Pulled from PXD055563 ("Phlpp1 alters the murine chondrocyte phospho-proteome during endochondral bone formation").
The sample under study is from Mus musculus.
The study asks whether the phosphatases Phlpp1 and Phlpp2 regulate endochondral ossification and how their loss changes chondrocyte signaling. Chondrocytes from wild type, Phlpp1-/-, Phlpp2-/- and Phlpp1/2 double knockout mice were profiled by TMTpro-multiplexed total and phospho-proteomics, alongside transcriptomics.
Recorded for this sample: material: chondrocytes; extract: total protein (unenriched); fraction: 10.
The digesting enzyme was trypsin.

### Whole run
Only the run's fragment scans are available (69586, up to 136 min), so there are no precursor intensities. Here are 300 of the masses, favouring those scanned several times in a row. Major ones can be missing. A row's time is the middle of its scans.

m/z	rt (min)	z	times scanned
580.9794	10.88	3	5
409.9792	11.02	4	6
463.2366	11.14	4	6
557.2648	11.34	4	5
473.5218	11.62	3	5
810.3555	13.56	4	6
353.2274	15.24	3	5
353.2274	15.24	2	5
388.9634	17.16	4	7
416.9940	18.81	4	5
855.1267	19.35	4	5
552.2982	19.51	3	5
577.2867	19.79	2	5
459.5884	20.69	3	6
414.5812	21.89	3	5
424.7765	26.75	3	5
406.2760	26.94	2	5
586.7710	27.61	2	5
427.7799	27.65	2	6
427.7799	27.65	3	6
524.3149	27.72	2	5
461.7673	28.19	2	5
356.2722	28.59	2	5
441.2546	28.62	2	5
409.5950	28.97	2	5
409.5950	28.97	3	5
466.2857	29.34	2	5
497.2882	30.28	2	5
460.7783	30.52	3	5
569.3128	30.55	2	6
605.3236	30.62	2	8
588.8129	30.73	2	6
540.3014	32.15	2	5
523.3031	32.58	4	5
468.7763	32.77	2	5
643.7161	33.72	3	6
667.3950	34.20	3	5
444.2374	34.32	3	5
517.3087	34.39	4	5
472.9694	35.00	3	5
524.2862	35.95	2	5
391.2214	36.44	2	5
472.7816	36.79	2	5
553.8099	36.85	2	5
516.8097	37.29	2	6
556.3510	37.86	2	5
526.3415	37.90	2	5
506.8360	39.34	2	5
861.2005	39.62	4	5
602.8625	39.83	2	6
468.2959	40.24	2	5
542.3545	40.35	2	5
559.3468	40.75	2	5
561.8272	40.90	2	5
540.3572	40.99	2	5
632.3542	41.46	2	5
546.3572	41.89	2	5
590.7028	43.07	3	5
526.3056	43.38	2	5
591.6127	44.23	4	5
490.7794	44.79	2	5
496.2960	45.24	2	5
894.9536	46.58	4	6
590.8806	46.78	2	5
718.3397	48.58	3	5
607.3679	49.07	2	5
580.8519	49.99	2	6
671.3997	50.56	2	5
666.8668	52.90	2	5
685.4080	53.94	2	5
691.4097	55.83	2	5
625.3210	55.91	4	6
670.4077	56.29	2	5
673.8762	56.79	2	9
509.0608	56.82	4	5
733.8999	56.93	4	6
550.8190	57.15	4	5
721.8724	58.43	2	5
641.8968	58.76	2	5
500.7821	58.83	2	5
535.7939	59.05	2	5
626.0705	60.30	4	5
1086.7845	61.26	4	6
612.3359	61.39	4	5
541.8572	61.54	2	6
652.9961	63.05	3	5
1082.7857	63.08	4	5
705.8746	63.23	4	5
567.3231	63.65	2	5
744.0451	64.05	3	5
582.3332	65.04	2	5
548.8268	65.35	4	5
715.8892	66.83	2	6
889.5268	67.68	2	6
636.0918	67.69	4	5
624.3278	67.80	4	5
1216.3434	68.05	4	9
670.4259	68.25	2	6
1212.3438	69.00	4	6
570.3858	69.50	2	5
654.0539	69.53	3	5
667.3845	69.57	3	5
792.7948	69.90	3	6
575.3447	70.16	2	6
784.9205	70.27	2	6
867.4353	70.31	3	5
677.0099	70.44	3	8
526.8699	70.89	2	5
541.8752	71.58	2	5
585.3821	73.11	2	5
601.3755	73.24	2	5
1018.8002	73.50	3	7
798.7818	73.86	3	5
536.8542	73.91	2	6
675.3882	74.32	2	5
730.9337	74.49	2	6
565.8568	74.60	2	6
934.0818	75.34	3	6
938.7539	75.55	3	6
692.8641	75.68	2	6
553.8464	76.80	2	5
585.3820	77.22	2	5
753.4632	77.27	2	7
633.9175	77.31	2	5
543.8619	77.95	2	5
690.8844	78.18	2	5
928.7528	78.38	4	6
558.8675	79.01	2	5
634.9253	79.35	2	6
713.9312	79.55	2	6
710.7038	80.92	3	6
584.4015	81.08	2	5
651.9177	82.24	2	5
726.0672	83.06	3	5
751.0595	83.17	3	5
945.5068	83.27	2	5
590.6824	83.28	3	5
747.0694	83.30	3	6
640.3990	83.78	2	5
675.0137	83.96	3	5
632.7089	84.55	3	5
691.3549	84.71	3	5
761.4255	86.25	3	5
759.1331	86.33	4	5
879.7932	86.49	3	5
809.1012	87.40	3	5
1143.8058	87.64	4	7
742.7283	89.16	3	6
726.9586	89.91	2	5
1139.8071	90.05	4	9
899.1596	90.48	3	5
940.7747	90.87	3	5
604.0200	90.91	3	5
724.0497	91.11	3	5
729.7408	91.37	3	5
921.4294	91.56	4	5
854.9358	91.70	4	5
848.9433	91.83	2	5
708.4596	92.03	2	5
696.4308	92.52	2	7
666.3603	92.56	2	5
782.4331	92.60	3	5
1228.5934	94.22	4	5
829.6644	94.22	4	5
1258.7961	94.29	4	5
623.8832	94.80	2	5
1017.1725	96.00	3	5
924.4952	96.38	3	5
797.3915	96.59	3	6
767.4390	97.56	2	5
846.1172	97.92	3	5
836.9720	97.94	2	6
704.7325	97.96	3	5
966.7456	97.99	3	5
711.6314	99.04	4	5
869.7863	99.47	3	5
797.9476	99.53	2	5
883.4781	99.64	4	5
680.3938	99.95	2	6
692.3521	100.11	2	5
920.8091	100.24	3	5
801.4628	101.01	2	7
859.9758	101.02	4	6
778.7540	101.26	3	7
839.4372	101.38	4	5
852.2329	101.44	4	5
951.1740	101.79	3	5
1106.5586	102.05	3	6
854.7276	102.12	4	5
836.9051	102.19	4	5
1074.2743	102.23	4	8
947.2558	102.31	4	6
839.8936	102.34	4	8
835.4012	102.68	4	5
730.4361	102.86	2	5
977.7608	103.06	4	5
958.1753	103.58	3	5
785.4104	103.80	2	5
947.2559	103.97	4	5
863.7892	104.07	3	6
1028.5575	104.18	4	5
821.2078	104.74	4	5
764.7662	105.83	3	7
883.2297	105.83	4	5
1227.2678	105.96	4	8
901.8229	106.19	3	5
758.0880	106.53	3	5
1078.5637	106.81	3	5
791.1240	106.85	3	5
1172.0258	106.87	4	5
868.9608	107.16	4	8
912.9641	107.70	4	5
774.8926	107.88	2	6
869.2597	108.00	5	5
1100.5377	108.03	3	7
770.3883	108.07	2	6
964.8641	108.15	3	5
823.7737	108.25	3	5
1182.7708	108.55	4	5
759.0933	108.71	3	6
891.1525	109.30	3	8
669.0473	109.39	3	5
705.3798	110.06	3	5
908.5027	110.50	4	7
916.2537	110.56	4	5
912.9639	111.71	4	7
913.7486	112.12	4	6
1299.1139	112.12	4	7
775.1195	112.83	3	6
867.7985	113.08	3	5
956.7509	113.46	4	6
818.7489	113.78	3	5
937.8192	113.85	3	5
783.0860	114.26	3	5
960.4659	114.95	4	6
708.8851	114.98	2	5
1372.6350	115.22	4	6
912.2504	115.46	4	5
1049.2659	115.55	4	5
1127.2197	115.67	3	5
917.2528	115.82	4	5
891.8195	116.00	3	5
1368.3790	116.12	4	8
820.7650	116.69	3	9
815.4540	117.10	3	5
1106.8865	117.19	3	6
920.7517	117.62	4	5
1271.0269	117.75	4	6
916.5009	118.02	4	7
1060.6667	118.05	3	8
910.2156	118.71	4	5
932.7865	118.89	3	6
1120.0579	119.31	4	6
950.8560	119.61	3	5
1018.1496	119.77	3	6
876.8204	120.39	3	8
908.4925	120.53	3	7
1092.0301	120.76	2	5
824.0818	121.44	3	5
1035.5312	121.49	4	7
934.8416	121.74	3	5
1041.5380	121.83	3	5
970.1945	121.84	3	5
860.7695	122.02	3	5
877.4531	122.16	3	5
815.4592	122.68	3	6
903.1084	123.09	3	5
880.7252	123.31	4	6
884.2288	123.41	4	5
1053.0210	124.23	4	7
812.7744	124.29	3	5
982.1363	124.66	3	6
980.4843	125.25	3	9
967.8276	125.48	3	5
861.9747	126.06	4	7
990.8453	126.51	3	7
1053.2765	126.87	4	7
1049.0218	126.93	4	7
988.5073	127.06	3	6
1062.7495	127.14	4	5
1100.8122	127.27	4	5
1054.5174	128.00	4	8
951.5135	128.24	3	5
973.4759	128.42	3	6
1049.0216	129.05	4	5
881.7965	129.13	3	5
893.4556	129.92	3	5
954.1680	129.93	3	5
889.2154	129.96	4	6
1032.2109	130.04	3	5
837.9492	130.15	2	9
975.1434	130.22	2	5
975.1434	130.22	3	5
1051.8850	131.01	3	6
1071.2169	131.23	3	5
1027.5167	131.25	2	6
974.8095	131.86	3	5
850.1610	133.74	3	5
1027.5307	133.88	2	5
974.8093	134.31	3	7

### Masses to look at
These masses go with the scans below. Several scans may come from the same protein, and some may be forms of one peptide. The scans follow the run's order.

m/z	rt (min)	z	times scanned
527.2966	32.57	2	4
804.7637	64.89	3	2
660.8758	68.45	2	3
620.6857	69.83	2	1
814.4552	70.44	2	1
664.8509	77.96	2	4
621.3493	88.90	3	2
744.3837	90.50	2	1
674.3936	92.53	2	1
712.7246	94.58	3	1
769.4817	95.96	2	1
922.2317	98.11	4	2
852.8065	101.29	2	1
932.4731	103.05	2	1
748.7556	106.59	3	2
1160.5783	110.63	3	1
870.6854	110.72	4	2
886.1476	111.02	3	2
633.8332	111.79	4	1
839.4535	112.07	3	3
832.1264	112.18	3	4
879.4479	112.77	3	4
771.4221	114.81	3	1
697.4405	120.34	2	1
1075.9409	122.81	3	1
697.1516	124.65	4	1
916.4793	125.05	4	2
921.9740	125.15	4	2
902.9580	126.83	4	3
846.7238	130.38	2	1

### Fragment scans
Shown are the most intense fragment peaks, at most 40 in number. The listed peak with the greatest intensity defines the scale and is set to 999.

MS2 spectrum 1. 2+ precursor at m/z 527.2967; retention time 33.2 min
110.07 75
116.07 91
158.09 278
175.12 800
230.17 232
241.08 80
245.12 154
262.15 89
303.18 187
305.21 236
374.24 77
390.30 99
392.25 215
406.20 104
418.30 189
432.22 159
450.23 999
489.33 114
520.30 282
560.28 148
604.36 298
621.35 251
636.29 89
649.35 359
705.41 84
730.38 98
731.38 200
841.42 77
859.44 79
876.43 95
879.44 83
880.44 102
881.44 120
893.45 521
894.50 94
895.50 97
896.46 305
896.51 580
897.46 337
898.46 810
Labelled peaks: 175.12 y_1 +R; 262.15 y_2 +S; 450.23 y_4 +TS; 636.29 y_6 +AD; 418.30 b_1 +[+304.2071]-I; 489.33 b_2 +A; 604.36 b_3 +D; 705.41 b_4 +T; 158.09 y_1-NH3; 245.12 y_2-NH3; 432.22 y_4-H2O; 390.30 a_1; 305.21 intact tag
Plausible peptides:
#1 [+304.2071]-IADTSSR | near certain, 99%

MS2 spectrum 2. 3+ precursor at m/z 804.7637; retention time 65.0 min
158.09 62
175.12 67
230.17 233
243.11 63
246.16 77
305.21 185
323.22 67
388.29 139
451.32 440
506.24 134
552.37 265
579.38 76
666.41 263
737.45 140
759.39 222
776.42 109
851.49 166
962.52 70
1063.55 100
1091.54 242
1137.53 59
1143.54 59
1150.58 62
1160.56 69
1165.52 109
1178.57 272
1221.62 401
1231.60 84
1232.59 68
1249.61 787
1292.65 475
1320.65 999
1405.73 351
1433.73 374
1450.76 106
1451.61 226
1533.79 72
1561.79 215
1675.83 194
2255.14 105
Labelled peaks: 451.32 y_1 +K[+304.2071]; 552.37 y_2 +T; 666.41 y_3 +N; 737.45 y_4 +A; 851.49 y_5 +N; 776.42 b_4; 1091.54 b_6 +WE; 1178.57 b_7 +S; 1249.61 b_8 +A; 1320.65 b_9 +A; 1433.73 b_10 +L; 1561.79 b_11 +Q; 1675.83 b_12 +N; 759.39 b_4-NH3; 1160.56 b_7-H2O; 1231.60 b_8-H2O; 1232.59 b_8-NH3; 1063.55 a_6; 1150.58 a_7; 1221.62 a_8; 1292.65 a_9; 1405.73 a_10; 1533.79 a_11; 243.11 QN internal; 305.21 intact tag
Plausible peptides:
#1 [+304.2071]-GREEWESAALQNANTK[+304.2071] | near certain, 99%

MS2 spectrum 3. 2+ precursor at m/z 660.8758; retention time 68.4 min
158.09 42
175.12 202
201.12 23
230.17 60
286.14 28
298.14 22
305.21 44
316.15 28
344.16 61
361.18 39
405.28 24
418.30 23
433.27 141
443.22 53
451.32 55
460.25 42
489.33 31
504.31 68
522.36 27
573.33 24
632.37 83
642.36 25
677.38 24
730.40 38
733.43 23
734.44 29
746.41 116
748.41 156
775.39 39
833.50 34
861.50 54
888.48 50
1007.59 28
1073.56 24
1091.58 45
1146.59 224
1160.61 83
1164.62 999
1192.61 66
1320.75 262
Labelled peaks: 175.12 y_1 +R; 361.18 y_3 +GE; 460.25 y_4 +V; 573.33 y_5 +I; 775.39 y_7 +DS; 888.48 y_8 +L; 433.27 b_1 +[+304.2071]-Q; 748.41 b_4 +LDS; 861.50 b_5 +I; 158.09 y_1-NH3; 344.16 y_3-NH3; 443.22 y_4-NH3; 642.36 y_6-H2O; 730.40 b_4-H2O; 405.28 a_1; 833.50 a_5; 1320.75 precursor; 298.14 LDS-H2O internal; 316.15 LDS internal; 305.21 intact tag
Plausible peptides:
#1 [+304.2071]-QLDSIVGER | near certain, 99%

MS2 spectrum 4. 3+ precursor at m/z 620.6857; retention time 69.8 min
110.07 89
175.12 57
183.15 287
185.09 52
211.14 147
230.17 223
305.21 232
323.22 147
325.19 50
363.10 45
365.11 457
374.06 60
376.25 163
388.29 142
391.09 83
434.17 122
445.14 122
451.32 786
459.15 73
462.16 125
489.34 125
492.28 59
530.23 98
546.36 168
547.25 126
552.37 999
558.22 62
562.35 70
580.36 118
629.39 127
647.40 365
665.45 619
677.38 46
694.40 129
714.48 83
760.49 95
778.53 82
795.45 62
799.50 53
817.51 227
Labelled peaks: 451.32 y_1 +K[+304.2071]; 580.36 y_2 +E; 694.40 y_3 +N; 795.45 y_4 +T; 376.25 b_1 +[+304.2071]-A; 489.34 b_2 +L; 546.36 b_3 +G; 647.40 b_4 +T; 760.49 b_5 +L; 817.51 b_6 +G; 562.35 y_2-H2O; 677.38 y_3-NH3; 629.39 b_4-H2O; 799.50 b_6-H2O; 305.21 intact tag
Plausible peptides:
#1 [+304.2071]-ALGTLGM[+15.9949]TTNEK[+304.2071] | near certain, 99%

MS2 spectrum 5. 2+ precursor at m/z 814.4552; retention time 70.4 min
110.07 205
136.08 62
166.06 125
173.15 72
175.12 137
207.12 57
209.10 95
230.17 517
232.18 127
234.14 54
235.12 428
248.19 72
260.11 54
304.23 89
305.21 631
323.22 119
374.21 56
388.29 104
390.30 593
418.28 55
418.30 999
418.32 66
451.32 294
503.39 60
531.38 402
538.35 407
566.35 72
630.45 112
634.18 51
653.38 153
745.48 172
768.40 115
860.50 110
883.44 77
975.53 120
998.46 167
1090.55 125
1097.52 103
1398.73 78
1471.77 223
Labelled peaks: 451.32 y_1 +K[+304.2071]; 538.35 y_2 +S; 653.38 y_3 +D; 768.40 y_4 +D; 883.44 y_5 +D; 998.46 y_6 +D; 1097.52 y_7 +V; 418.30 b_1 +[+304.2071]-I; 531.38 b_2 +I; 630.45 b_3 +V; 745.48 b_4 +D; 860.50 b_5 +D; 975.53 b_6 +D; 1090.55 b_7 +D; 390.30 a_1; 503.39 a_2; 305.21 intact tag
Plausible peptides:
#1 [+304.2071]-IIVDDDDSK[+304.2071] | near certain, 99%

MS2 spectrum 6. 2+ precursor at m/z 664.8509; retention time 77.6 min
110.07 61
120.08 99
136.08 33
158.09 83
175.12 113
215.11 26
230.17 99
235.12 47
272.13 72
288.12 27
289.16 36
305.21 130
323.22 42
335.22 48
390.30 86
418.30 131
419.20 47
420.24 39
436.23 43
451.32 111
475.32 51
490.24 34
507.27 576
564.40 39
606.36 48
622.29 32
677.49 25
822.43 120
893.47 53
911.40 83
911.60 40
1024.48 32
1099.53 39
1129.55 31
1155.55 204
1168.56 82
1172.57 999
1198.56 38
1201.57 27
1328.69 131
Labelled peaks: 175.12 y_1 +R; 289.16 y_3 +GG; 436.23 y_4 +F; 507.27 y_5 +A; 622.29 y_6 +D; 911.40 y_9 +GMT; 418.30 b_1 +[+304.2071]-L; 475.32 b_2 +G; 606.36 b_3 +M; 822.43 b_5 +TD; 893.47 b_6 +A; 158.09 y_1-NH3; 215.11 y_2-NH3; 272.13 y_3-NH3; 419.20 y_4-NH3; 490.24 y_5-NH3; 390.30 a_1; 1328.69 precursor; 288.12 TDA internal; 120.08 immonium F; 305.21 intact tag
Plausible peptides:
#1 [+304.2071]-LGMTDAFGGR | near certain, 99%

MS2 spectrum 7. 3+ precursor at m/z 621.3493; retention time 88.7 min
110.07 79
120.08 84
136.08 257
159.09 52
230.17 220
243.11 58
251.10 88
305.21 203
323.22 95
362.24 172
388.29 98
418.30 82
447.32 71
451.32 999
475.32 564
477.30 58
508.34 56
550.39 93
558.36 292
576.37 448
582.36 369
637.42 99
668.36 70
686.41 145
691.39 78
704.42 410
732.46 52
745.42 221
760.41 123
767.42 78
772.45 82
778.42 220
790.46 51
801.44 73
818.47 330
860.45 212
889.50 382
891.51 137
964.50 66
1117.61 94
Labelled peaks: 451.32 y_1 +K[+304.2071]; 582.36 y_2 +M; 745.42 y_3 +Y; 860.45 y_4 +D; 362.24 b_1 +[+304.2071]-G; 475.32 b_2 +I; 576.37 b_3 +T; 704.42 b_4 +Q; 818.47 b_5 +N; 889.50 b_6 +A; 1117.61 b_8 +LD; 558.36 b_3-H2O; 686.41 b_4-H2O; 801.44 b_5-NH3; 447.32 a_2; 243.11 QN internal; 136.08 immonium Y; 305.21 intact tag
Plausible peptides:
#1 [+304.2071]-GITQNALDYMK[+304.2071] | near certain, 99%

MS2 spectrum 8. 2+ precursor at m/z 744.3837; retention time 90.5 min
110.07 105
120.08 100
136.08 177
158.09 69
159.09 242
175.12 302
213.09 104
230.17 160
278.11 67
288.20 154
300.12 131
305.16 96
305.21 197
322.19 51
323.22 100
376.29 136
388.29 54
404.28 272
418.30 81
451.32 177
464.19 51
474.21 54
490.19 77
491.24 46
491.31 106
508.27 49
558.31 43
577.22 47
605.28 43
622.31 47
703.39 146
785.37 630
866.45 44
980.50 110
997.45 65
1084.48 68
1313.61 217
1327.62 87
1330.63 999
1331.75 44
Labelled peaks: 175.12 y_1 +R; 322.19 y_2 +F; 508.27 y_3 +W; 622.31 y_4 +N; 785.37 y_5 +Y; 997.45 y_7 +PD; 1084.48 y_8 +S; 404.28 b_1 +[+304.2071]-V; 491.31 b_2 +S; 703.39 b_4 +PD; 866.45 b_5 +Y; 980.50 b_6 +N; 158.09 y_1-NH3; 305.16 y_2-NH3; 491.24 y_3-NH3; 605.28 y_4-NH3; 376.29 a_1; 213.09 PD internal; 278.11 YN internal; 300.12 SPD internal; 464.19 YNW internal; 490.19 PDYN internal; 120.08 immonium F; 136.08 immonium Y; 159.09 immonium W; 305.21 intact tag
Plausible peptides:
#1 [+304.2071]-VSPDYNWFR | near certain, 99%

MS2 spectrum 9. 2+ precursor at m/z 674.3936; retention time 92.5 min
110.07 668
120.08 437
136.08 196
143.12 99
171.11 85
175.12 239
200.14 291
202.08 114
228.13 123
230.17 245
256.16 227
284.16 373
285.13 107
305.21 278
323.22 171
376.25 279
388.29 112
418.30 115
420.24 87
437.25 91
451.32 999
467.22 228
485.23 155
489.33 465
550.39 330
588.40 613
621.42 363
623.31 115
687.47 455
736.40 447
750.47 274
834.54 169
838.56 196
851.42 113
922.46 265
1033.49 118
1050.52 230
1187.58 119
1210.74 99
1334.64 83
Labelled peaks: 451.32 y_1 +K[+304.2071]; 550.39 y_2 +V; 621.42 y_3 +A; 750.47 y_4 +E; 284.16 b_3 +[+42.0106]-AGL; 485.23 b_5 +NS; 467.22 b_5-H2O; 256.16 a_3; 305.21 intact tag
Plausible peptides:
#1 [+42.0106]-AGLNSLEAVK[+304.2071] | near certain, 99%

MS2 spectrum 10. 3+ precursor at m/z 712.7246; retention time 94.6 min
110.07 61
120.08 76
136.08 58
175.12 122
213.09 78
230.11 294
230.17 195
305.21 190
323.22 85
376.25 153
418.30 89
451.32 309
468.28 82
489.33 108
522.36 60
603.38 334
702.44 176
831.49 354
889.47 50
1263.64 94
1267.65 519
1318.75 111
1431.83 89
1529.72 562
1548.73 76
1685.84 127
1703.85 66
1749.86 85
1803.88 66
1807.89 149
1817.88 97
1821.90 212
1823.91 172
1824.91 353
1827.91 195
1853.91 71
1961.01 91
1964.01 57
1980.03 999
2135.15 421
Labelled peaks: no ion series assigned
Plausible peptides: unidentified

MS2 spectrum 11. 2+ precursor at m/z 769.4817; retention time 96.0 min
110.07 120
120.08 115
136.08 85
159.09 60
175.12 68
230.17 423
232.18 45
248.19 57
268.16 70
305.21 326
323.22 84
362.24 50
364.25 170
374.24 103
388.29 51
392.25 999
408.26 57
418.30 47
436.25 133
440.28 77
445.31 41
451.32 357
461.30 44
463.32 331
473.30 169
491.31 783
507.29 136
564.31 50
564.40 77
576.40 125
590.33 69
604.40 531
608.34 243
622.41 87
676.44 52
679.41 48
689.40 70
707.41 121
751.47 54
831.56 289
Labelled peaks: 451.32 y_1 +K[+304.2071]; 564.40 y_2 +L; 831.56 y_5 +PGL; 436.25 b_1 +[+304.2071]-M; 507.29 b_2 +A; 608.34 b_3 +T; 707.41 b_4 +V; 590.33 b_3-H2O; 689.40 b_4-H2O; 408.26 a_1; 679.41 a_4; 268.16 PGL internal; 305.21 intact tag
Plausible peptides:
#1 [+304.2071]-MATVPGLLK[+304.2071] | near certain, 99%

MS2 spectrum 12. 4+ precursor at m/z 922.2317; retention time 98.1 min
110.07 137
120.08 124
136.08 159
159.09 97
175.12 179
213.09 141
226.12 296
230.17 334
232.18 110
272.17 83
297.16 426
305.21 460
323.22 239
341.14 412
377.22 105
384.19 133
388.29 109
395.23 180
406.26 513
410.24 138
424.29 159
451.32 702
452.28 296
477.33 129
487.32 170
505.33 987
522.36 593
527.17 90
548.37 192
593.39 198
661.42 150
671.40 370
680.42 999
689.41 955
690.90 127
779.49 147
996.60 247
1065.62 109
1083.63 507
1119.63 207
Labelled peaks: 451.32 y_1 +K[+304.2071]; 522.36 y_2 +A; 593.39 y_3 +A; 680.42 y_4 +S; 779.49 y_5 +V; 1119.63 y_8 +PDQ; 406.26 b_1 +[+304.2071]-T; 505.33 b_2 +V; 689.41 b_4 +PS; 996.60 b_7 +PPI; 1083.63 b_8 +S; 487.32 b_2-H2O; 671.40 b_4-H2O; 1065.62 b_8-H2O; 477.33 a_2; 661.42 a_4; 213.09 PD internal; 226.12 PQ internal; 297.16 PQA internal; 341.14 PDQ internal; 384.19 SPQA internal; 395.23 SPPI internal; 410.24 PQAL internal; 305.21 intact tag
Plausible peptides:
#1 [+304.2071]-TVPSPPISPQALVEGENDEQSSPDQVSAAK[+304.2071] | very likely, 90%

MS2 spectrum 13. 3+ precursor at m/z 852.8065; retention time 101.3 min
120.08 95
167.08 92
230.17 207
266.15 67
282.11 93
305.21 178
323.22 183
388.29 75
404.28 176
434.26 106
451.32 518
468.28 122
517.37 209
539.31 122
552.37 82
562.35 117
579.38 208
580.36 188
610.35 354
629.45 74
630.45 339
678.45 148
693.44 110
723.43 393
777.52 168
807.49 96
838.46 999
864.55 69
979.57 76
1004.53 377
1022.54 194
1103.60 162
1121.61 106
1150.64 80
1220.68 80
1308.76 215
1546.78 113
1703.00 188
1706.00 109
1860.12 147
Labelled peaks: 451.32 y_1 +K[+304.2071]; 579.38 y_2 +Q; 678.45 y_3 +V; 807.49 y_4 +E; 468.28 b_1 +[+304.2071]-Y; 539.31 b_2 +A; 610.35 b_3 +A; 723.43 b_4 +I; 838.46 b_5 +D; 1022.54 b_7 +PS; 1121.61 b_8 +V; 1220.68 b_9 +V; 562.35 y_2-NH3; 1004.53 b_7-H2O; 1103.60 b_8-H2O; 305.21 intact tag
Plausible peptides:
#1 [+304.2071]-YAAIDPSVVSAEELEVQK[+304.2071] | near certain, 99%
Likely interfering peptide: [+304.2071]-VLLFSDGNSQGATAEAIEK[+304.2071], charge 3, m/z 853.47; its peaks: 517.37 b_2; 580.36 y_2; 630.45 b_3; 693.44 y_3; 777.52 b_4; 864.55 b_5; 979.57 b_6; 1150.64 b_8

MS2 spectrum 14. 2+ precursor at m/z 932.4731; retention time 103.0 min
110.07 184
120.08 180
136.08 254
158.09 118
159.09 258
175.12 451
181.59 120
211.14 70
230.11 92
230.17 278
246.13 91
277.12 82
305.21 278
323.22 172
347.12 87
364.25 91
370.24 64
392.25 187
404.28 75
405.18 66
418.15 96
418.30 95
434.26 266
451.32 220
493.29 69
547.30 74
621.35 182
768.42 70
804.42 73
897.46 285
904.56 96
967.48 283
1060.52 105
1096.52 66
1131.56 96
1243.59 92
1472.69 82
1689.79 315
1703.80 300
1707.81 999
Labelled peaks: 175.12 y_1 +R; 547.30 y_4 +C[+57.0215]LV; 804.42 y_6 +AW; 967.48 y_7 +Y; 1096.52 y_8 +E; 1243.59 y_9 +F; 1472.69 y_11 +TQ; 392.25 b_1 +[+304.2071]-S; 493.29 b_2 +T; 621.35 b_3 +Q; 768.42 b_4 +F; 897.46 b_5 +E; 1060.52 b_6 +Y; 1131.56 b_7 +A; 158.09 y_1-NH3; 370.24 y_3-NH3; 364.25 a_1; 230.11 TQ internal; 277.12 FE internal; 347.12 WC[+57.0215] internal; 405.18 QFE internal; 418.15 AWC[+57.0215] internal; 120.08 immonium F; 136.08 immonium Y; 159.09 immonium W; 305.21 intact tag
Plausible peptides:
#1 [+304.2071]-STQFEYAWC[+57.0215]LVR | near certain, 99%

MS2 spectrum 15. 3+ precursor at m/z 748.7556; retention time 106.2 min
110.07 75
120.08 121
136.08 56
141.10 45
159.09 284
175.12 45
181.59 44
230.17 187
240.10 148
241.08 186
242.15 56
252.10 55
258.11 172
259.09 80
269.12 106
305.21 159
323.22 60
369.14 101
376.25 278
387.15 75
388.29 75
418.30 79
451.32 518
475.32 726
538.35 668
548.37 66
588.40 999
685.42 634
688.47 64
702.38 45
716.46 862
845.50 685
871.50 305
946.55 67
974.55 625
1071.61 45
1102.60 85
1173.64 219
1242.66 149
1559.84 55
Labelled peaks: 451.32 y_1 +K[+304.2071]; 538.35 y_2 +S; 685.42 y_3 +F; 871.50 y_4 +W; 1071.61 y_6 +SL; 376.25 b_1 +[+304.2071]-A; 475.32 b_2 +V; 588.40 b_3 +L; 716.46 b_4 +Q; 845.50 b_5 +E; 974.55 b_6 +E; 1102.60 b_7 +Q; 1173.64 b_8 +A; 1559.84 b_11 +SLW; 1242.66 b_9-H2O; 688.47 a_4; 946.55 a_6; 240.10 QE-H2O internal; 241.08 EE-H2O internal; 242.15 LQ internal; 258.11 QE internal; 259.09 EE internal; 369.14 QEE-H2O internal; 387.15 QEE internal; 120.08 immonium F; 159.09 immonium W; 305.21 intact tag
Plausible peptides:
#1 [+304.2071]-AVLQEEQASLWFSK[+304.2071] | near certain, 99%

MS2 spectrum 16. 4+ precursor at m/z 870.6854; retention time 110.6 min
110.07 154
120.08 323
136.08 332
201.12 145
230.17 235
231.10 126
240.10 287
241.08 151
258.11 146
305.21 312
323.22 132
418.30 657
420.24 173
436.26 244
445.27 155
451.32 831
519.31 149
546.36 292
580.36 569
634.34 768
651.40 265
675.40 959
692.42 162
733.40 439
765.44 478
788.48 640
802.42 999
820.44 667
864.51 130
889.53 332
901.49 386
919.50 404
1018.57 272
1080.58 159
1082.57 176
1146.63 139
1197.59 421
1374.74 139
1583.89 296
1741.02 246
Labelled peaks: 451.32 y_1 +K[+304.2071]; 580.36 y_2 +E; 651.40 y_3 +A; 765.44 y_4 +N; 864.51 y_5 +V; 1080.58 y_7 +SE; 420.24 b_1 +[+304.2071]-D; 519.31 b_2 +V; 634.34 b_3 +D; 733.40 b_4 +V; 820.44 b_5 +S; 919.50 b_6 +V; 1082.57 b_7 +Y; 1197.59 b_8 +D; 802.42 b_5-H2O; 901.49 b_6-H2O; 201.12 LS internal; 240.10 EQ-H2O internal; 258.11 EQ internal; 120.08 immonium F; 136.08 immonium Y; 305.21 intact tag
Plausible peptides:
#1 [+304.2071]-DVDVSVYDFEEEQQEGLLSEVNAEK[+304.2071] | near certain, 99%

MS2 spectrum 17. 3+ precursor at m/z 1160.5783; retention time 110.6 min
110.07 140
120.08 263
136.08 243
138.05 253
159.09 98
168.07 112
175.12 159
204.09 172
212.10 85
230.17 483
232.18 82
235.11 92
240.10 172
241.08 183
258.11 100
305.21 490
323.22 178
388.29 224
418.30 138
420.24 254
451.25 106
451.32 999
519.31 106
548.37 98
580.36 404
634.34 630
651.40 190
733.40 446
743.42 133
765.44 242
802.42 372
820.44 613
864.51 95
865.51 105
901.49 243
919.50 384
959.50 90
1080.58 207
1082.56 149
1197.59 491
The same neutral mass as scan 16, at another charge and at about the same time. Recurring here: scan 16's b_7, b_8, y_1, y_2, y_3, y_4, y_5 and y_7.
Labelled peaks: 451.32 y_1 +K[+304.2071]; 580.36 y_2 +E; 651.40 y_3 +A; 765.44 y_4 +N; 864.51 y_5 +V; 1080.58 y_7 +SE; 420.24 b_1 +[+304.2071]-D; 519.31 b_2 +V; 634.34 b_3 +D; 733.40 b_4 +V; 820.44 b_5 +S; 919.50 b_6 +V; 1082.56 b_7 +Y; 1197.59 b_8 +D; 802.42 b_5-H2O; 901.49 b_6-H2O; 240.10 EQ-H2O internal; 258.11 EQ internal; 120.08 immonium F; 136.08 immonium Y; 305.21 intact tag; 865.51 y_5 isotope
Plausible peptides:
#1 [+304.2071]-DVDVSVYDFEEEQQEGLLSEVNAEK[+304.2071] | near certain, 99%

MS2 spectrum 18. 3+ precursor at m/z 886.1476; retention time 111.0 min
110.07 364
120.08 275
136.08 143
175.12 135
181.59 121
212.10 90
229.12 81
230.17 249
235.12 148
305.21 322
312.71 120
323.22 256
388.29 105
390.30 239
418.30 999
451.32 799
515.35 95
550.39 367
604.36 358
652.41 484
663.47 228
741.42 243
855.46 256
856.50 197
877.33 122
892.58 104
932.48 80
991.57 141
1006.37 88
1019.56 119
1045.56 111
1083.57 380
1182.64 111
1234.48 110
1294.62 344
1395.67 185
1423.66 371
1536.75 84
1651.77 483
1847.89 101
Labelled peaks: 451.32 y_1 +K[+304.2071]; 550.39 y_2 +V; 663.47 y_3 +L; 892.58 y_5 +TQ; 418.30 b_1 +[+304.2071]-I; 515.35 b_2 +P; 652.41 b_3 +H; 856.50 b_5 +FG; 1019.56 b_6 +Y; 1294.62 b_8 +C[+57.0215]D; 1423.66 b_9 +E; 1536.75 b_10 +I; 1651.77 b_11 +D; 1847.89 b_13-H2O; 390.30 a_1; 991.57 a_6; 1395.67 a_9; 229.12 ID internal; 235.12 PH internal; 110.07 immonium H; 120.08 immonium F; 136.08 immonium Y; 305.21 intact tag
Plausible peptides:
#1 [+304.2071]-IPHFGYC[+57.0215]DEIDLTQLVK[+304.2071] | near certain, 99%

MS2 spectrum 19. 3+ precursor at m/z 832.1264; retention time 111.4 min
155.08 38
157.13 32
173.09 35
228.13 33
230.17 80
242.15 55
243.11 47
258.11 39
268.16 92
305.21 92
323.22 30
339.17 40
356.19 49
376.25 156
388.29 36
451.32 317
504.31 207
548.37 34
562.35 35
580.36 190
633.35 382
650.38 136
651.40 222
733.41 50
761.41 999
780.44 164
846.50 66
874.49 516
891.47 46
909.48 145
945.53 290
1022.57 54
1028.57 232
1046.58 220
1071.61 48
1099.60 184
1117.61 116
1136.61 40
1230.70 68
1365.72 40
Labelled peaks: 451.32 y_1 +K[+304.2071]; 580.36 y_2 +E; 651.40 y_3 +A; 780.44 y_4 +E; 909.48 y_5 +E; 1022.57 y_6 +L; 1136.61 y_7 +N; 376.25 b_1 +[+304.2071]-A; 504.31 b_2 +Q; 633.35 b_3 +E; 761.41 b_4 +Q; 874.49 b_5 +L; 945.53 b_6 +A; 1046.58 b_7 +T; 1117.61 b_8 +A; 1230.70 b_9 +L; 562.35 y_2-H2O; 891.47 y_5-H2O; 1028.57 b_7-H2O; 1099.60 b_8-H2O; 733.41 a_4; 846.50 a_5; 155.08 AT-H2O internal; 173.09 AT internal; 228.13 NL internal; 242.15 QL internal; 243.11 QN internal; 258.11 QE internal; 356.19 LQN internal; 305.21 intact tag
Plausible peptides:
#1 [+304.2071]-AQEQLATALQNLEEAEK[+304.2071] | near certain, 99%

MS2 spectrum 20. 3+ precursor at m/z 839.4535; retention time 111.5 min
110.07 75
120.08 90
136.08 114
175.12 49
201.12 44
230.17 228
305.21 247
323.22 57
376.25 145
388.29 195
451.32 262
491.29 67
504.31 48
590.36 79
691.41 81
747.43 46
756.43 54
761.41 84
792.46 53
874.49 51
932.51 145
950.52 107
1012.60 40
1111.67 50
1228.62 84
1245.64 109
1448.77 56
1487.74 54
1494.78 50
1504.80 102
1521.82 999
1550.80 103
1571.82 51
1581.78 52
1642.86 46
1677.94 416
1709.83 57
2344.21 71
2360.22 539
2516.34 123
Labelled peaks: no ion series assigned
Plausible peptides: no peptide assigned

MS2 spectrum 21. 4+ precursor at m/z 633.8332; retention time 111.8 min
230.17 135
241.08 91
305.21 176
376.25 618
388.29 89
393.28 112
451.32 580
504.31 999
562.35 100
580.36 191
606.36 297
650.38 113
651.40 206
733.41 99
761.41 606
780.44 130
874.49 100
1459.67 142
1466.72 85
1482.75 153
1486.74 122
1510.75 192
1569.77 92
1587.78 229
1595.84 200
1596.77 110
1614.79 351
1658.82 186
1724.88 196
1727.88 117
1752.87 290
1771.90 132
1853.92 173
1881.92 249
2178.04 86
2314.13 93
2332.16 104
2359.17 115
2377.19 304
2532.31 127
Relative to scan 19, the neutral mass is about 37.95 Da heavier. Recurring here: that scan's b_1, b_2, b_4, b_5, y_1, y_2, y_3 and y_4.
Labelled peaks: 451.32 y_1 +K[+304.2071]; 580.36 y_2 +E; 651.40 y_3 +A; 780.44 y_4 +E; 1486.74 y_10; 1587.78 y_11 +T; 1658.82 y_12 +A; 1771.90 y_13 +L; 376.25 b_1 +[+304.2071]-A; 504.31 b_2 +Q; 761.41 b_4 +EQ; 874.49 b_5 +L; 1752.87 b_13; 1881.92 b_14 +E; 562.35 y_2-H2O; 1569.77 y_11-H2O; 733.41 a_4; 1724.88 a_13; 1853.92 a_14; 2532.31 precursor; 305.21 intact tag
Plausible peptides:
#1 [+304.2071]-AQEQLATALQNLEEAEK[+304.2071] and a calcium ion in place of two protons (+37.947 Da), position not fixed by the fragments | very likely, 90%

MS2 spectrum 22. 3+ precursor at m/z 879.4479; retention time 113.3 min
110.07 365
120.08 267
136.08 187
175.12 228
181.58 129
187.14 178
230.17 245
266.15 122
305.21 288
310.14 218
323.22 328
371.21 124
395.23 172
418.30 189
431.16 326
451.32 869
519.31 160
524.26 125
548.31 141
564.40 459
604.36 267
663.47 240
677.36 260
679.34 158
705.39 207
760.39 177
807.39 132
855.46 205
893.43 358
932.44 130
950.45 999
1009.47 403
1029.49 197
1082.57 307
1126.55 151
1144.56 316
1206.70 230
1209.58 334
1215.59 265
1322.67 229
Labelled peaks: 175.12 y_1 +R; 679.34 y_6; 807.39 y_7 +Q; 1009.47 y_9 +MA; 1209.58 y_11 +SI; 1322.67 y_12 +L; 548.31 b_2 +[+304.2071]-GW; 677.36 b_3 +E; 893.43 b_5 +TD; 950.45 b_6 +G; 1144.56 b_8 +PP; 1215.59 b_9 +A; 760.39 b_4-H2O; 932.44 b_6-H2O; 1029.49 b_7-H2O; 1126.55 b_8-H2O; 266.15 PPA internal; 305.21 intact tag
Plausible peptides:
#1 [+304.2071]-GWETDGPPAVLSIMAQSTSTQR | near certain, 99%

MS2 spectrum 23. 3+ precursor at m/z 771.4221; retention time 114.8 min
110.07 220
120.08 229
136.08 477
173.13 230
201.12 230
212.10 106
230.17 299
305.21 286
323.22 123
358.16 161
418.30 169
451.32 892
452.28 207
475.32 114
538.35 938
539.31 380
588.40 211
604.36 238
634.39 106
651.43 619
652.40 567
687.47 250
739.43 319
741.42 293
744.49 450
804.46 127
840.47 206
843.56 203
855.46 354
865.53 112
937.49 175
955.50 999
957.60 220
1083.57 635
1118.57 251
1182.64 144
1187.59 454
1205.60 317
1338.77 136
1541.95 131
Labelled peaks: 451.32 y_1 +K[+304.2071]; 538.35 y_2 +S; 651.43 y_3 +L; 865.53 y_5 +DV; 452.28 b_1 +[+304.2071]-F; 539.31 b_2 +S; 652.40 b_3 +I; 739.43 b_4 +S; 840.47 b_5 +T; 955.50 b_6 +D; 1118.57 b_7 +Y; 1205.60 b_8 +S; 634.39 b_3-H2O; 937.49 b_6-H2O; 1187.59 b_8-H2O; 173.13 SI-CO internal; 201.12 SI internal; 358.16 LED internal; 120.08 immonium F; 136.08 immonium Y; 305.21 intact tag
Plausible peptides:
#1 [+304.2071]-FSISTDYSLEDVLSK[+304.2071] | near certain, 99%

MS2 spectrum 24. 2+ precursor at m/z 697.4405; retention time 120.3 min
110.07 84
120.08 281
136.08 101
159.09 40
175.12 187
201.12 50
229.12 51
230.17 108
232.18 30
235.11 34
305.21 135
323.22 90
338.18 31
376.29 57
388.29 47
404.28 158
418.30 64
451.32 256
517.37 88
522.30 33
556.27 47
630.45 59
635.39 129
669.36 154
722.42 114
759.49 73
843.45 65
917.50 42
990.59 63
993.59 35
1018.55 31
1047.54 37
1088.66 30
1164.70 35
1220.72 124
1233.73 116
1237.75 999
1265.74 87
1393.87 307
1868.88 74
Labelled peaks: 175.12 y_1 +R; 635.39 y_5; 990.59 y_8 +LIE; 404.28 b_1 +[+304.2071]-V; 517.37 b_2 +L; 630.45 b_3 +I; 759.49 b_4 +E; 993.59 b_6 +FS; 1088.66 b_7-H2O; 376.29 a_1; 1393.87 precursor; 120.08 immonium F; 305.21 intact tag
Plausible peptides:
#1 [+304.2071]-VLIEFSLLR | near certain, 99%

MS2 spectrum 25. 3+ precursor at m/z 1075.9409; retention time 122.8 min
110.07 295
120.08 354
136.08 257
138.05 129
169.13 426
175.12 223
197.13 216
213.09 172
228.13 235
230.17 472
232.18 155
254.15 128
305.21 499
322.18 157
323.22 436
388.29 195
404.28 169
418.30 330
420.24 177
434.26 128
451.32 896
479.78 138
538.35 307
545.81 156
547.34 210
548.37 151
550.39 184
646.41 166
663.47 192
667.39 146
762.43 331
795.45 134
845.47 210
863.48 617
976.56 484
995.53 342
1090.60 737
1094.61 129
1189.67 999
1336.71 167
Labelled peaks: 451.32 y_1 +K[+304.2071]; 538.35 y_2 +S; 667.39 y_3 +E; 795.45 y_4 +Q; 995.53 y_6 +AE; 418.30 b_1 +[+304.2071]-L; 547.34 b_2 +E; 762.43 b_4 +TN; 863.48 b_5 +T; 976.56 b_6 +L; 1090.60 b_7 +N; 1189.67 b_8 +V; 1336.71 b_9 +M[+15.9949]; 845.47 b_5-H2O; 228.13 LN internal; 305.21 intact tag
Plausible peptides:
#1 [+304.2071]-LETNTLNVM[+15.9949]LGTLNLALVAEQESK[+304.2071] | very likely, 90%

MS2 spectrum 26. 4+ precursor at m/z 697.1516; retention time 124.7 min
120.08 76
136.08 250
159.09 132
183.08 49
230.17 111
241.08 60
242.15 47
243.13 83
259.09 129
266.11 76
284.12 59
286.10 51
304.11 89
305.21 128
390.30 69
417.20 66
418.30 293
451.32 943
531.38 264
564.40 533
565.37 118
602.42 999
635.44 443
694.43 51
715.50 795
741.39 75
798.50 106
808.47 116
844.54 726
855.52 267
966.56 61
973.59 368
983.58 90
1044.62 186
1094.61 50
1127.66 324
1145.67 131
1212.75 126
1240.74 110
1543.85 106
Labelled peaks: 451.32 y_1 +K[+304.2071]; 564.40 y_2 +L; 635.44 y_3 +A; 798.50 y_4 +Y; 855.52 y_5 +G; 983.58 y_6 +Q; 418.30 b_1 +[+304.2071]-L; 531.38 b_2 +L; 602.42 b_3 +A; 715.50 b_4 +L; 844.54 b_5 +E; 973.59 b_6 +E; 1044.62 b_7 +A; 1145.67 b_8 +T; 966.56 y_6-NH3; 1094.61 y_7-NH3; 1127.66 b_8-H2O; 1240.74 b_9-H2O; 1543.85 b_12-H2O; 390.30 a_1; 241.08 EE-H2O internal; 242.15 LQ internal; 243.13 LE internal; 259.09 EE internal; 286.10 STD-H2O internal; 304.11 STD internal; 417.20 LSTD internal; 136.08 immonium Y; 305.21 intact tag
Plausible peptides:
#1 [+304.2071]-LLALEEATLSTDLQQGYALK[+304.2071] | near certain, 99%

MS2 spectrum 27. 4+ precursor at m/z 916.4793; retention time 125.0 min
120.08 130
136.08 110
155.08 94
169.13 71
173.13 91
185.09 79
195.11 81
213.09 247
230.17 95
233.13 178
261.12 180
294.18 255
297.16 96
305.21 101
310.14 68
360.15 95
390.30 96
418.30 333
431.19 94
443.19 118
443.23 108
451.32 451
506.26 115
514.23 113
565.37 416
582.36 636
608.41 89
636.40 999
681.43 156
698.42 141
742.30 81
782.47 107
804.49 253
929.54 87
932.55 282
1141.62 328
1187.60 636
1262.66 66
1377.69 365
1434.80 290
Labelled peaks: 451.32 y_1 +K[+304.2071]; 582.36 y_2 +M; 681.43 y_3 +V; 782.47 y_4 +T; 929.54 y_5 +F; 1141.62 y_7 +PD; 1434.80 y_10 +PPV; 418.30 b_1 +[+304.2071]-L; 565.37 b_2 +F; 636.40 b_3 +A; 804.49 b_5 +PA; 932.55 b_6 +Q; 1262.66 b_9 +SQD; 1377.69 b_10 +D; 390.30 a_1; 608.41 a_3; 185.09 DP-CO internal; 195.11 PP internal; 213.09 DP internal; 233.13 PY-CO internal; 261.12 PY internal; 294.18 PPV internal; 297.16 PAQ internal; 310.14 DPP internal; 360.15 PDF internal; 506.26 PPVPD internal; 120.08 immonium F; 136.08 immonium Y; 305.21 intact tag
Plausible peptides:
#1 [+304.2071]-LFAPAQSQDDPYLSIYDPPVPDFTVMK[+304.2071] | near certain, 99%

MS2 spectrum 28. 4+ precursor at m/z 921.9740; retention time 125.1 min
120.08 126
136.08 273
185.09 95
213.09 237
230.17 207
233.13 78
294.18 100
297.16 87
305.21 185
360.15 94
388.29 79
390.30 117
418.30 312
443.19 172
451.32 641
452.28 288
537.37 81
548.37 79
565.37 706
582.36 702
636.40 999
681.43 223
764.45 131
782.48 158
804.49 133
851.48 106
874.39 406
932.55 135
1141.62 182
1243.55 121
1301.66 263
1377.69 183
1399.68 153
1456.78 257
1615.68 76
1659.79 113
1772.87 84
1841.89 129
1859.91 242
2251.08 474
Relative to scan 27, the neutral mass is about 21.98 Da heavier. Recurring here: scan 27's b_3, b_5, b_6, y_1, y_2, y_3, y_4 and y_7. Moved by the same mass: scan 27's b_10 to 1399.68.
Labelled peaks: 451.32 y_1 +K[+304.2071]; 582.36 y_2 +M; 681.43 y_3 +V; 782.48 y_4 +T; 1141.62 y_7 +PDF; 418.30 b_1 +[+304.2071]-L; 565.37 b_2 +F; 636.40 b_3 +A; 804.49 b_5 +PA; 932.55 b_6 +Q; 1399.68 b_10; 1659.79 b_12 +PY; 1772.87 b_13 +L; 1859.91 b_14 +S; 2251.08 b_17 +IYD; 1841.89 b_14-H2O; 390.30 a_1; 537.37 a_2; 185.09 DP-CO internal; 213.09 DP internal; 294.18 PPV internal; 297.16 PAQ internal; 360.15 PDF internal; 120.08 immonium F; 136.08 immonium Y; 305.21 intact tag
Plausible peptides:
#1 [+304.2071]-LFAPAQSQDDPYLSIYDPPVPDFTVMK[+304.2071] with a sodium ion in place of a proton (+21.982 Da); the site is not settled | very likely, 90%

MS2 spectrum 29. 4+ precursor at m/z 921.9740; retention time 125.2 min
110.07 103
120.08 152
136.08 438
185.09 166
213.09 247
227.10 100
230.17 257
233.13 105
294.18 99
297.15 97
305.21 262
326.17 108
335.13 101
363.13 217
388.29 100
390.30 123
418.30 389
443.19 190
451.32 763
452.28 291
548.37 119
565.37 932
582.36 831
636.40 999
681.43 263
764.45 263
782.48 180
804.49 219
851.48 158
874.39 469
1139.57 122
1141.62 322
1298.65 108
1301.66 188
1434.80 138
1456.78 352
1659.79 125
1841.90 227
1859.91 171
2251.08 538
Labelled peaks: 451.32 y_1 +K[+304.2071]; 582.36 y_2 +M; 681.43 y_3 +V; 782.48 y_4 +T; 1141.62 y_7 +PDF; 1434.80 y_10 +PPV; 418.30 b_1 +[+304.2071]-L; 565.37 b_2 +F; 636.40 b_3 +A; 804.49 b_5 +PA; 1659.79 b_12; 1859.91 b_14 +LS; 2251.08 b_17 +IYD; 1841.90 b_14-H2O; 390.30 a_1; 185.09 DP-CO internal; 213.09 DP internal; 294.18 PPV internal; 297.15 PAQ internal; 120.08 immonium F; 136.08 immonium Y; 305.21 intact tag
Plausible peptides:
#1 [+304.2071]-LFAPAQSQDDPYLSIYDPPVPDFTVMK[+304.2071] and a sodium ion in place of a proton (+21.982 Da), position not fixed by the fragments | toss-up, 40%

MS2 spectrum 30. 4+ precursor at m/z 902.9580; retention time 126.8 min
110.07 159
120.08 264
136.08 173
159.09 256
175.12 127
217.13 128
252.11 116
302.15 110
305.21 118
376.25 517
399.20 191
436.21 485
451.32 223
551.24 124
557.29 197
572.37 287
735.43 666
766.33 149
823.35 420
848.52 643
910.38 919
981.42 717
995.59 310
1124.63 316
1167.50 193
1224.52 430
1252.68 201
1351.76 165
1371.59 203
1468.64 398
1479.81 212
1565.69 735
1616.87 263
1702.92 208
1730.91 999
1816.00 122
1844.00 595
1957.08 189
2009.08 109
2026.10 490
Labelled peaks: 175.12 y_1 +R; 436.21 y_4 +SSS; 551.24 y_5 +D; 766.33 y_7 +SQ; 823.35 y_8 +G; 910.38 y_9 +S; 981.42 y_10 +A; 1167.50 y_11 +W; 1224.52 y_12 +G; 1371.59 y_13 +F; 1468.64 y_14 +P; 1565.69 y_15 +P; 376.25 b_1 +[+304.2071]-A; 572.37 b_3 +PV; 735.43 b_4 +Y; 848.52 b_5 +L; 995.59 b_6 +F; 1124.63 b_7 +E; 1252.68 b_8 +Q; 1351.76 b_9 +V; 1479.81 b_10 +Q; 1616.87 b_11 +H; 1730.91 b_12 +N; 1844.00 b_13 +L; 1957.08 b_14 +L; 2026.10 b_15-H2O; 1702.92 a_12; 1816.00 a_13; 252.11 HN internal; 302.15 PFG internal; 399.20 PPFG internal; 110.07 immonium H; 120.08 immonium F; 136.08 immonium Y; 159.09 immonium W; 305.21 intact tag
Plausible peptides:
#1 [+304.2071]-APVYLFEQVQHNLLSPPFGWASGSQDSSSR | near certain, 99%

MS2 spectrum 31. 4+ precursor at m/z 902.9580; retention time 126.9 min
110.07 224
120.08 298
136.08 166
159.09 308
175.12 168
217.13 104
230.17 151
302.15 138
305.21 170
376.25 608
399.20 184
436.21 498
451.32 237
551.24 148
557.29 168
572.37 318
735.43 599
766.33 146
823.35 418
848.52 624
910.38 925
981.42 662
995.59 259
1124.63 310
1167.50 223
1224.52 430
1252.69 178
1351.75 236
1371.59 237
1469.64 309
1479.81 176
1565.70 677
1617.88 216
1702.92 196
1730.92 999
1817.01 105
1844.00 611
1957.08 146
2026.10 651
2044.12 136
The same precursor as scan 30 and at about the same time. The peaks in common include that scan's y_7, y_8, y_9, y_10, y_11, y_12, y_13 and y_15.
Labelled peaks: 175.12 y_1 +R; 436.21 y_4 +SSS; 551.24 y_5 +D; 766.33 y_7 +SQ; 823.35 y_8 +G; 910.38 y_9 +S; 981.42 y_10 +A; 1167.50 y_11 +W; 1224.52 y_12 +G; 1371.59 y_13 +F; 1565.70 y_15 +PP; 376.25 b_1 +[+304.2071]-A; 572.37 b_3 +PV; 735.43 b_4 +Y; 848.52 b_5 +L; 995.59 b_6 +F; 1124.63 b_7 +E; 1252.69 b_8 +Q; 1351.75 b_9 +V; 1479.81 b_10 +Q; 1730.92 b_12 +HN; 1844.00 b_13 +L; 1957.08 b_14 +L; 2044.12 b_15 +S; 2026.10 b_15-H2O; 1702.92 a_12; 302.15 PFG internal; 399.20 PPFG internal; 110.07 immonium H; 120.08 immonium F; 136.08 immonium Y; 159.09 immonium W; 305.21 intact tag
Plausible peptides:
#1 [+304.2071]-APVYLFEQVQHNLLSPPFGWASGSQDSSSR | near certain, 99%

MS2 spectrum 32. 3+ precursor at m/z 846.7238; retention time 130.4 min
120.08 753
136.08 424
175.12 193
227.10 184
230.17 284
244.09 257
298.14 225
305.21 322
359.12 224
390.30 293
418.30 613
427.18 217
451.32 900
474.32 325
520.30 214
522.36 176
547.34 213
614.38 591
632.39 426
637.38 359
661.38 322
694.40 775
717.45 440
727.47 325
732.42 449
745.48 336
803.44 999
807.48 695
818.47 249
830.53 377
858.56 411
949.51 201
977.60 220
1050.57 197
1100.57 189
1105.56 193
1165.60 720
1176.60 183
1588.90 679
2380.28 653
Labelled peaks: no ion series assigned
Plausible peptides: no peptide assigned

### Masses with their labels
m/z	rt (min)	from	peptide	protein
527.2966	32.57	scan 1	[+304.2071]-IADTSSR	Ubr4
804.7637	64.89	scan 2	[+304.2071]-GREEWESAALQNANTK[+304.2071]	Ubr4
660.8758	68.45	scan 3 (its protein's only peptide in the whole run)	[+304.2071]-QLDSIVGER	KRT6A of Homo sapiens (or a close relative), a contaminant (rests on one peptide)
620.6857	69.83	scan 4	[+304.2071]-ALGTLGM[+15.9949]TTNEK[+304.2071]	Ubr4
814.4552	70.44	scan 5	[+304.2071]-IIVDDDDSK[+304.2071]	Spg21
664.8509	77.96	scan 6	[+304.2071]-LGMTDAFGGR	Serpinb6
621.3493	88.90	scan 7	[+304.2071]-GITQNALDYMK[+304.2071]	Ubr4
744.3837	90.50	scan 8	[+304.2071]-VSPDYNWFR	Spg21
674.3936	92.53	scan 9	[+42.0106]-AGLNSLEAVK[+304.2071]	Tpm4
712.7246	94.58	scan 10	unknown	-
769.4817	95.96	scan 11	[+304.2071]-MATVPGLLK[+304.2071]	Myadm
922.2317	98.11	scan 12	[+304.2071]-TVPSPPISPQALVEGENDEQSSPDQVSAAK[+304.2071]	Ubr4
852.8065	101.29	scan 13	[+304.2071]-YAAIDPSVVSAEELEVQK[+304.2071]	Spg21
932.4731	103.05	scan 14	[+304.2071]-STQFEYAWC[+57.0215]LVR	Fis1
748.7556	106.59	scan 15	[+304.2071]-AVLQEEQASLWFSK[+304.2071]	Ftsj3
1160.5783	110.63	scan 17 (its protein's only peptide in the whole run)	[+304.2071]-DVDVSVYDFEEEQQEGLLSEVNAEK[+304.2071]	Ctcf (rests on one peptide)
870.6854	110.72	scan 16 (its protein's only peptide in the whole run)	[+304.2071]-DVDVSVYDFEEEQQEGLLSEVNAEK[+304.2071]	Ctcf (rests on one peptide)
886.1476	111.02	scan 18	[+304.2071]-IPHFGYC[+57.0215]DEIDLTQLVK[+304.2071]	Dbt
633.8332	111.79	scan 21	[+304.2071]-AQEQLATALQNLEEAEK[+304.2071] with a calcium ion in place of two protons (+37.947 Da) (unlocalised)	Tpm4
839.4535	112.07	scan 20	unknown	-
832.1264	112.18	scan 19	[+304.2071]-AQEQLATALQNLEEAEK[+304.2071]	Tpm4
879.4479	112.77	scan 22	[+304.2071]-GWETDGPPAVLSIMAQSTSTQR	Ubr4
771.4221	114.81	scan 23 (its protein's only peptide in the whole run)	[+304.2071]-FSISTDYSLEDVLSK[+304.2071]	Serpina3n (rests on one peptide)
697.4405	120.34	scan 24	[+304.2071]-VLIEFSLLR	Ubr4
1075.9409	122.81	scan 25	[+304.2071]-LETNTLNVM[+15.9949]LGTLNLALVAEQESK[+304.2071]	Ubr4
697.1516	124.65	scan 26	[+304.2071]-LLALEEATLSTDLQQGYALK[+304.2071]	Ubr4
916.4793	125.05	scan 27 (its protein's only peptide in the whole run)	[+304.2071]-LFAPAQSQDDPYLSIYDPPVPDFTVMK[+304.2071]	Mpi (rests on one peptide)
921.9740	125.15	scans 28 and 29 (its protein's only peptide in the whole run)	[+304.2071]-LFAPAQSQDDPYLSIYDPPVPDFTVMK[+304.2071] plus a sodium ion in place of a proton (+21.982 Da), site not determined	Mpi (rests on one peptide)
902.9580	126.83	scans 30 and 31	[+304.2071]-APVYLFEQVQHNLLSPPFGWASGSQDSSSR	Ubr4
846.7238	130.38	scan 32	unknown	-

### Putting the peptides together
- Scans 1, 2, 4, 7, 12, 22, 24, 25, 26, 30 and 31: 10 peptides of E3 ubiquitin-protein ligase UBR4 (Ubr4, A2AN08). These scans cover residues 106-114, 205-234, 499-520, 872-901, 3171-3177, 4217-4236, 4525-4548, 4683-4693, 4800-4811 and 4897-4912 of its 5180 residues.
- Scans 5, 8 and 13: 3 peptides of Maspardin (Spg21, Q9CQC8). These scans cover residues 6-14, 22-30 and 281-298 of its 308 residues.
- Scans 9, 19 and 21: 2 peptides of Tropomyosin alpha-4 chain (Tpm4, Q6IRU2). These scans cover residues 2-11 and 66-82 of its 248 residues.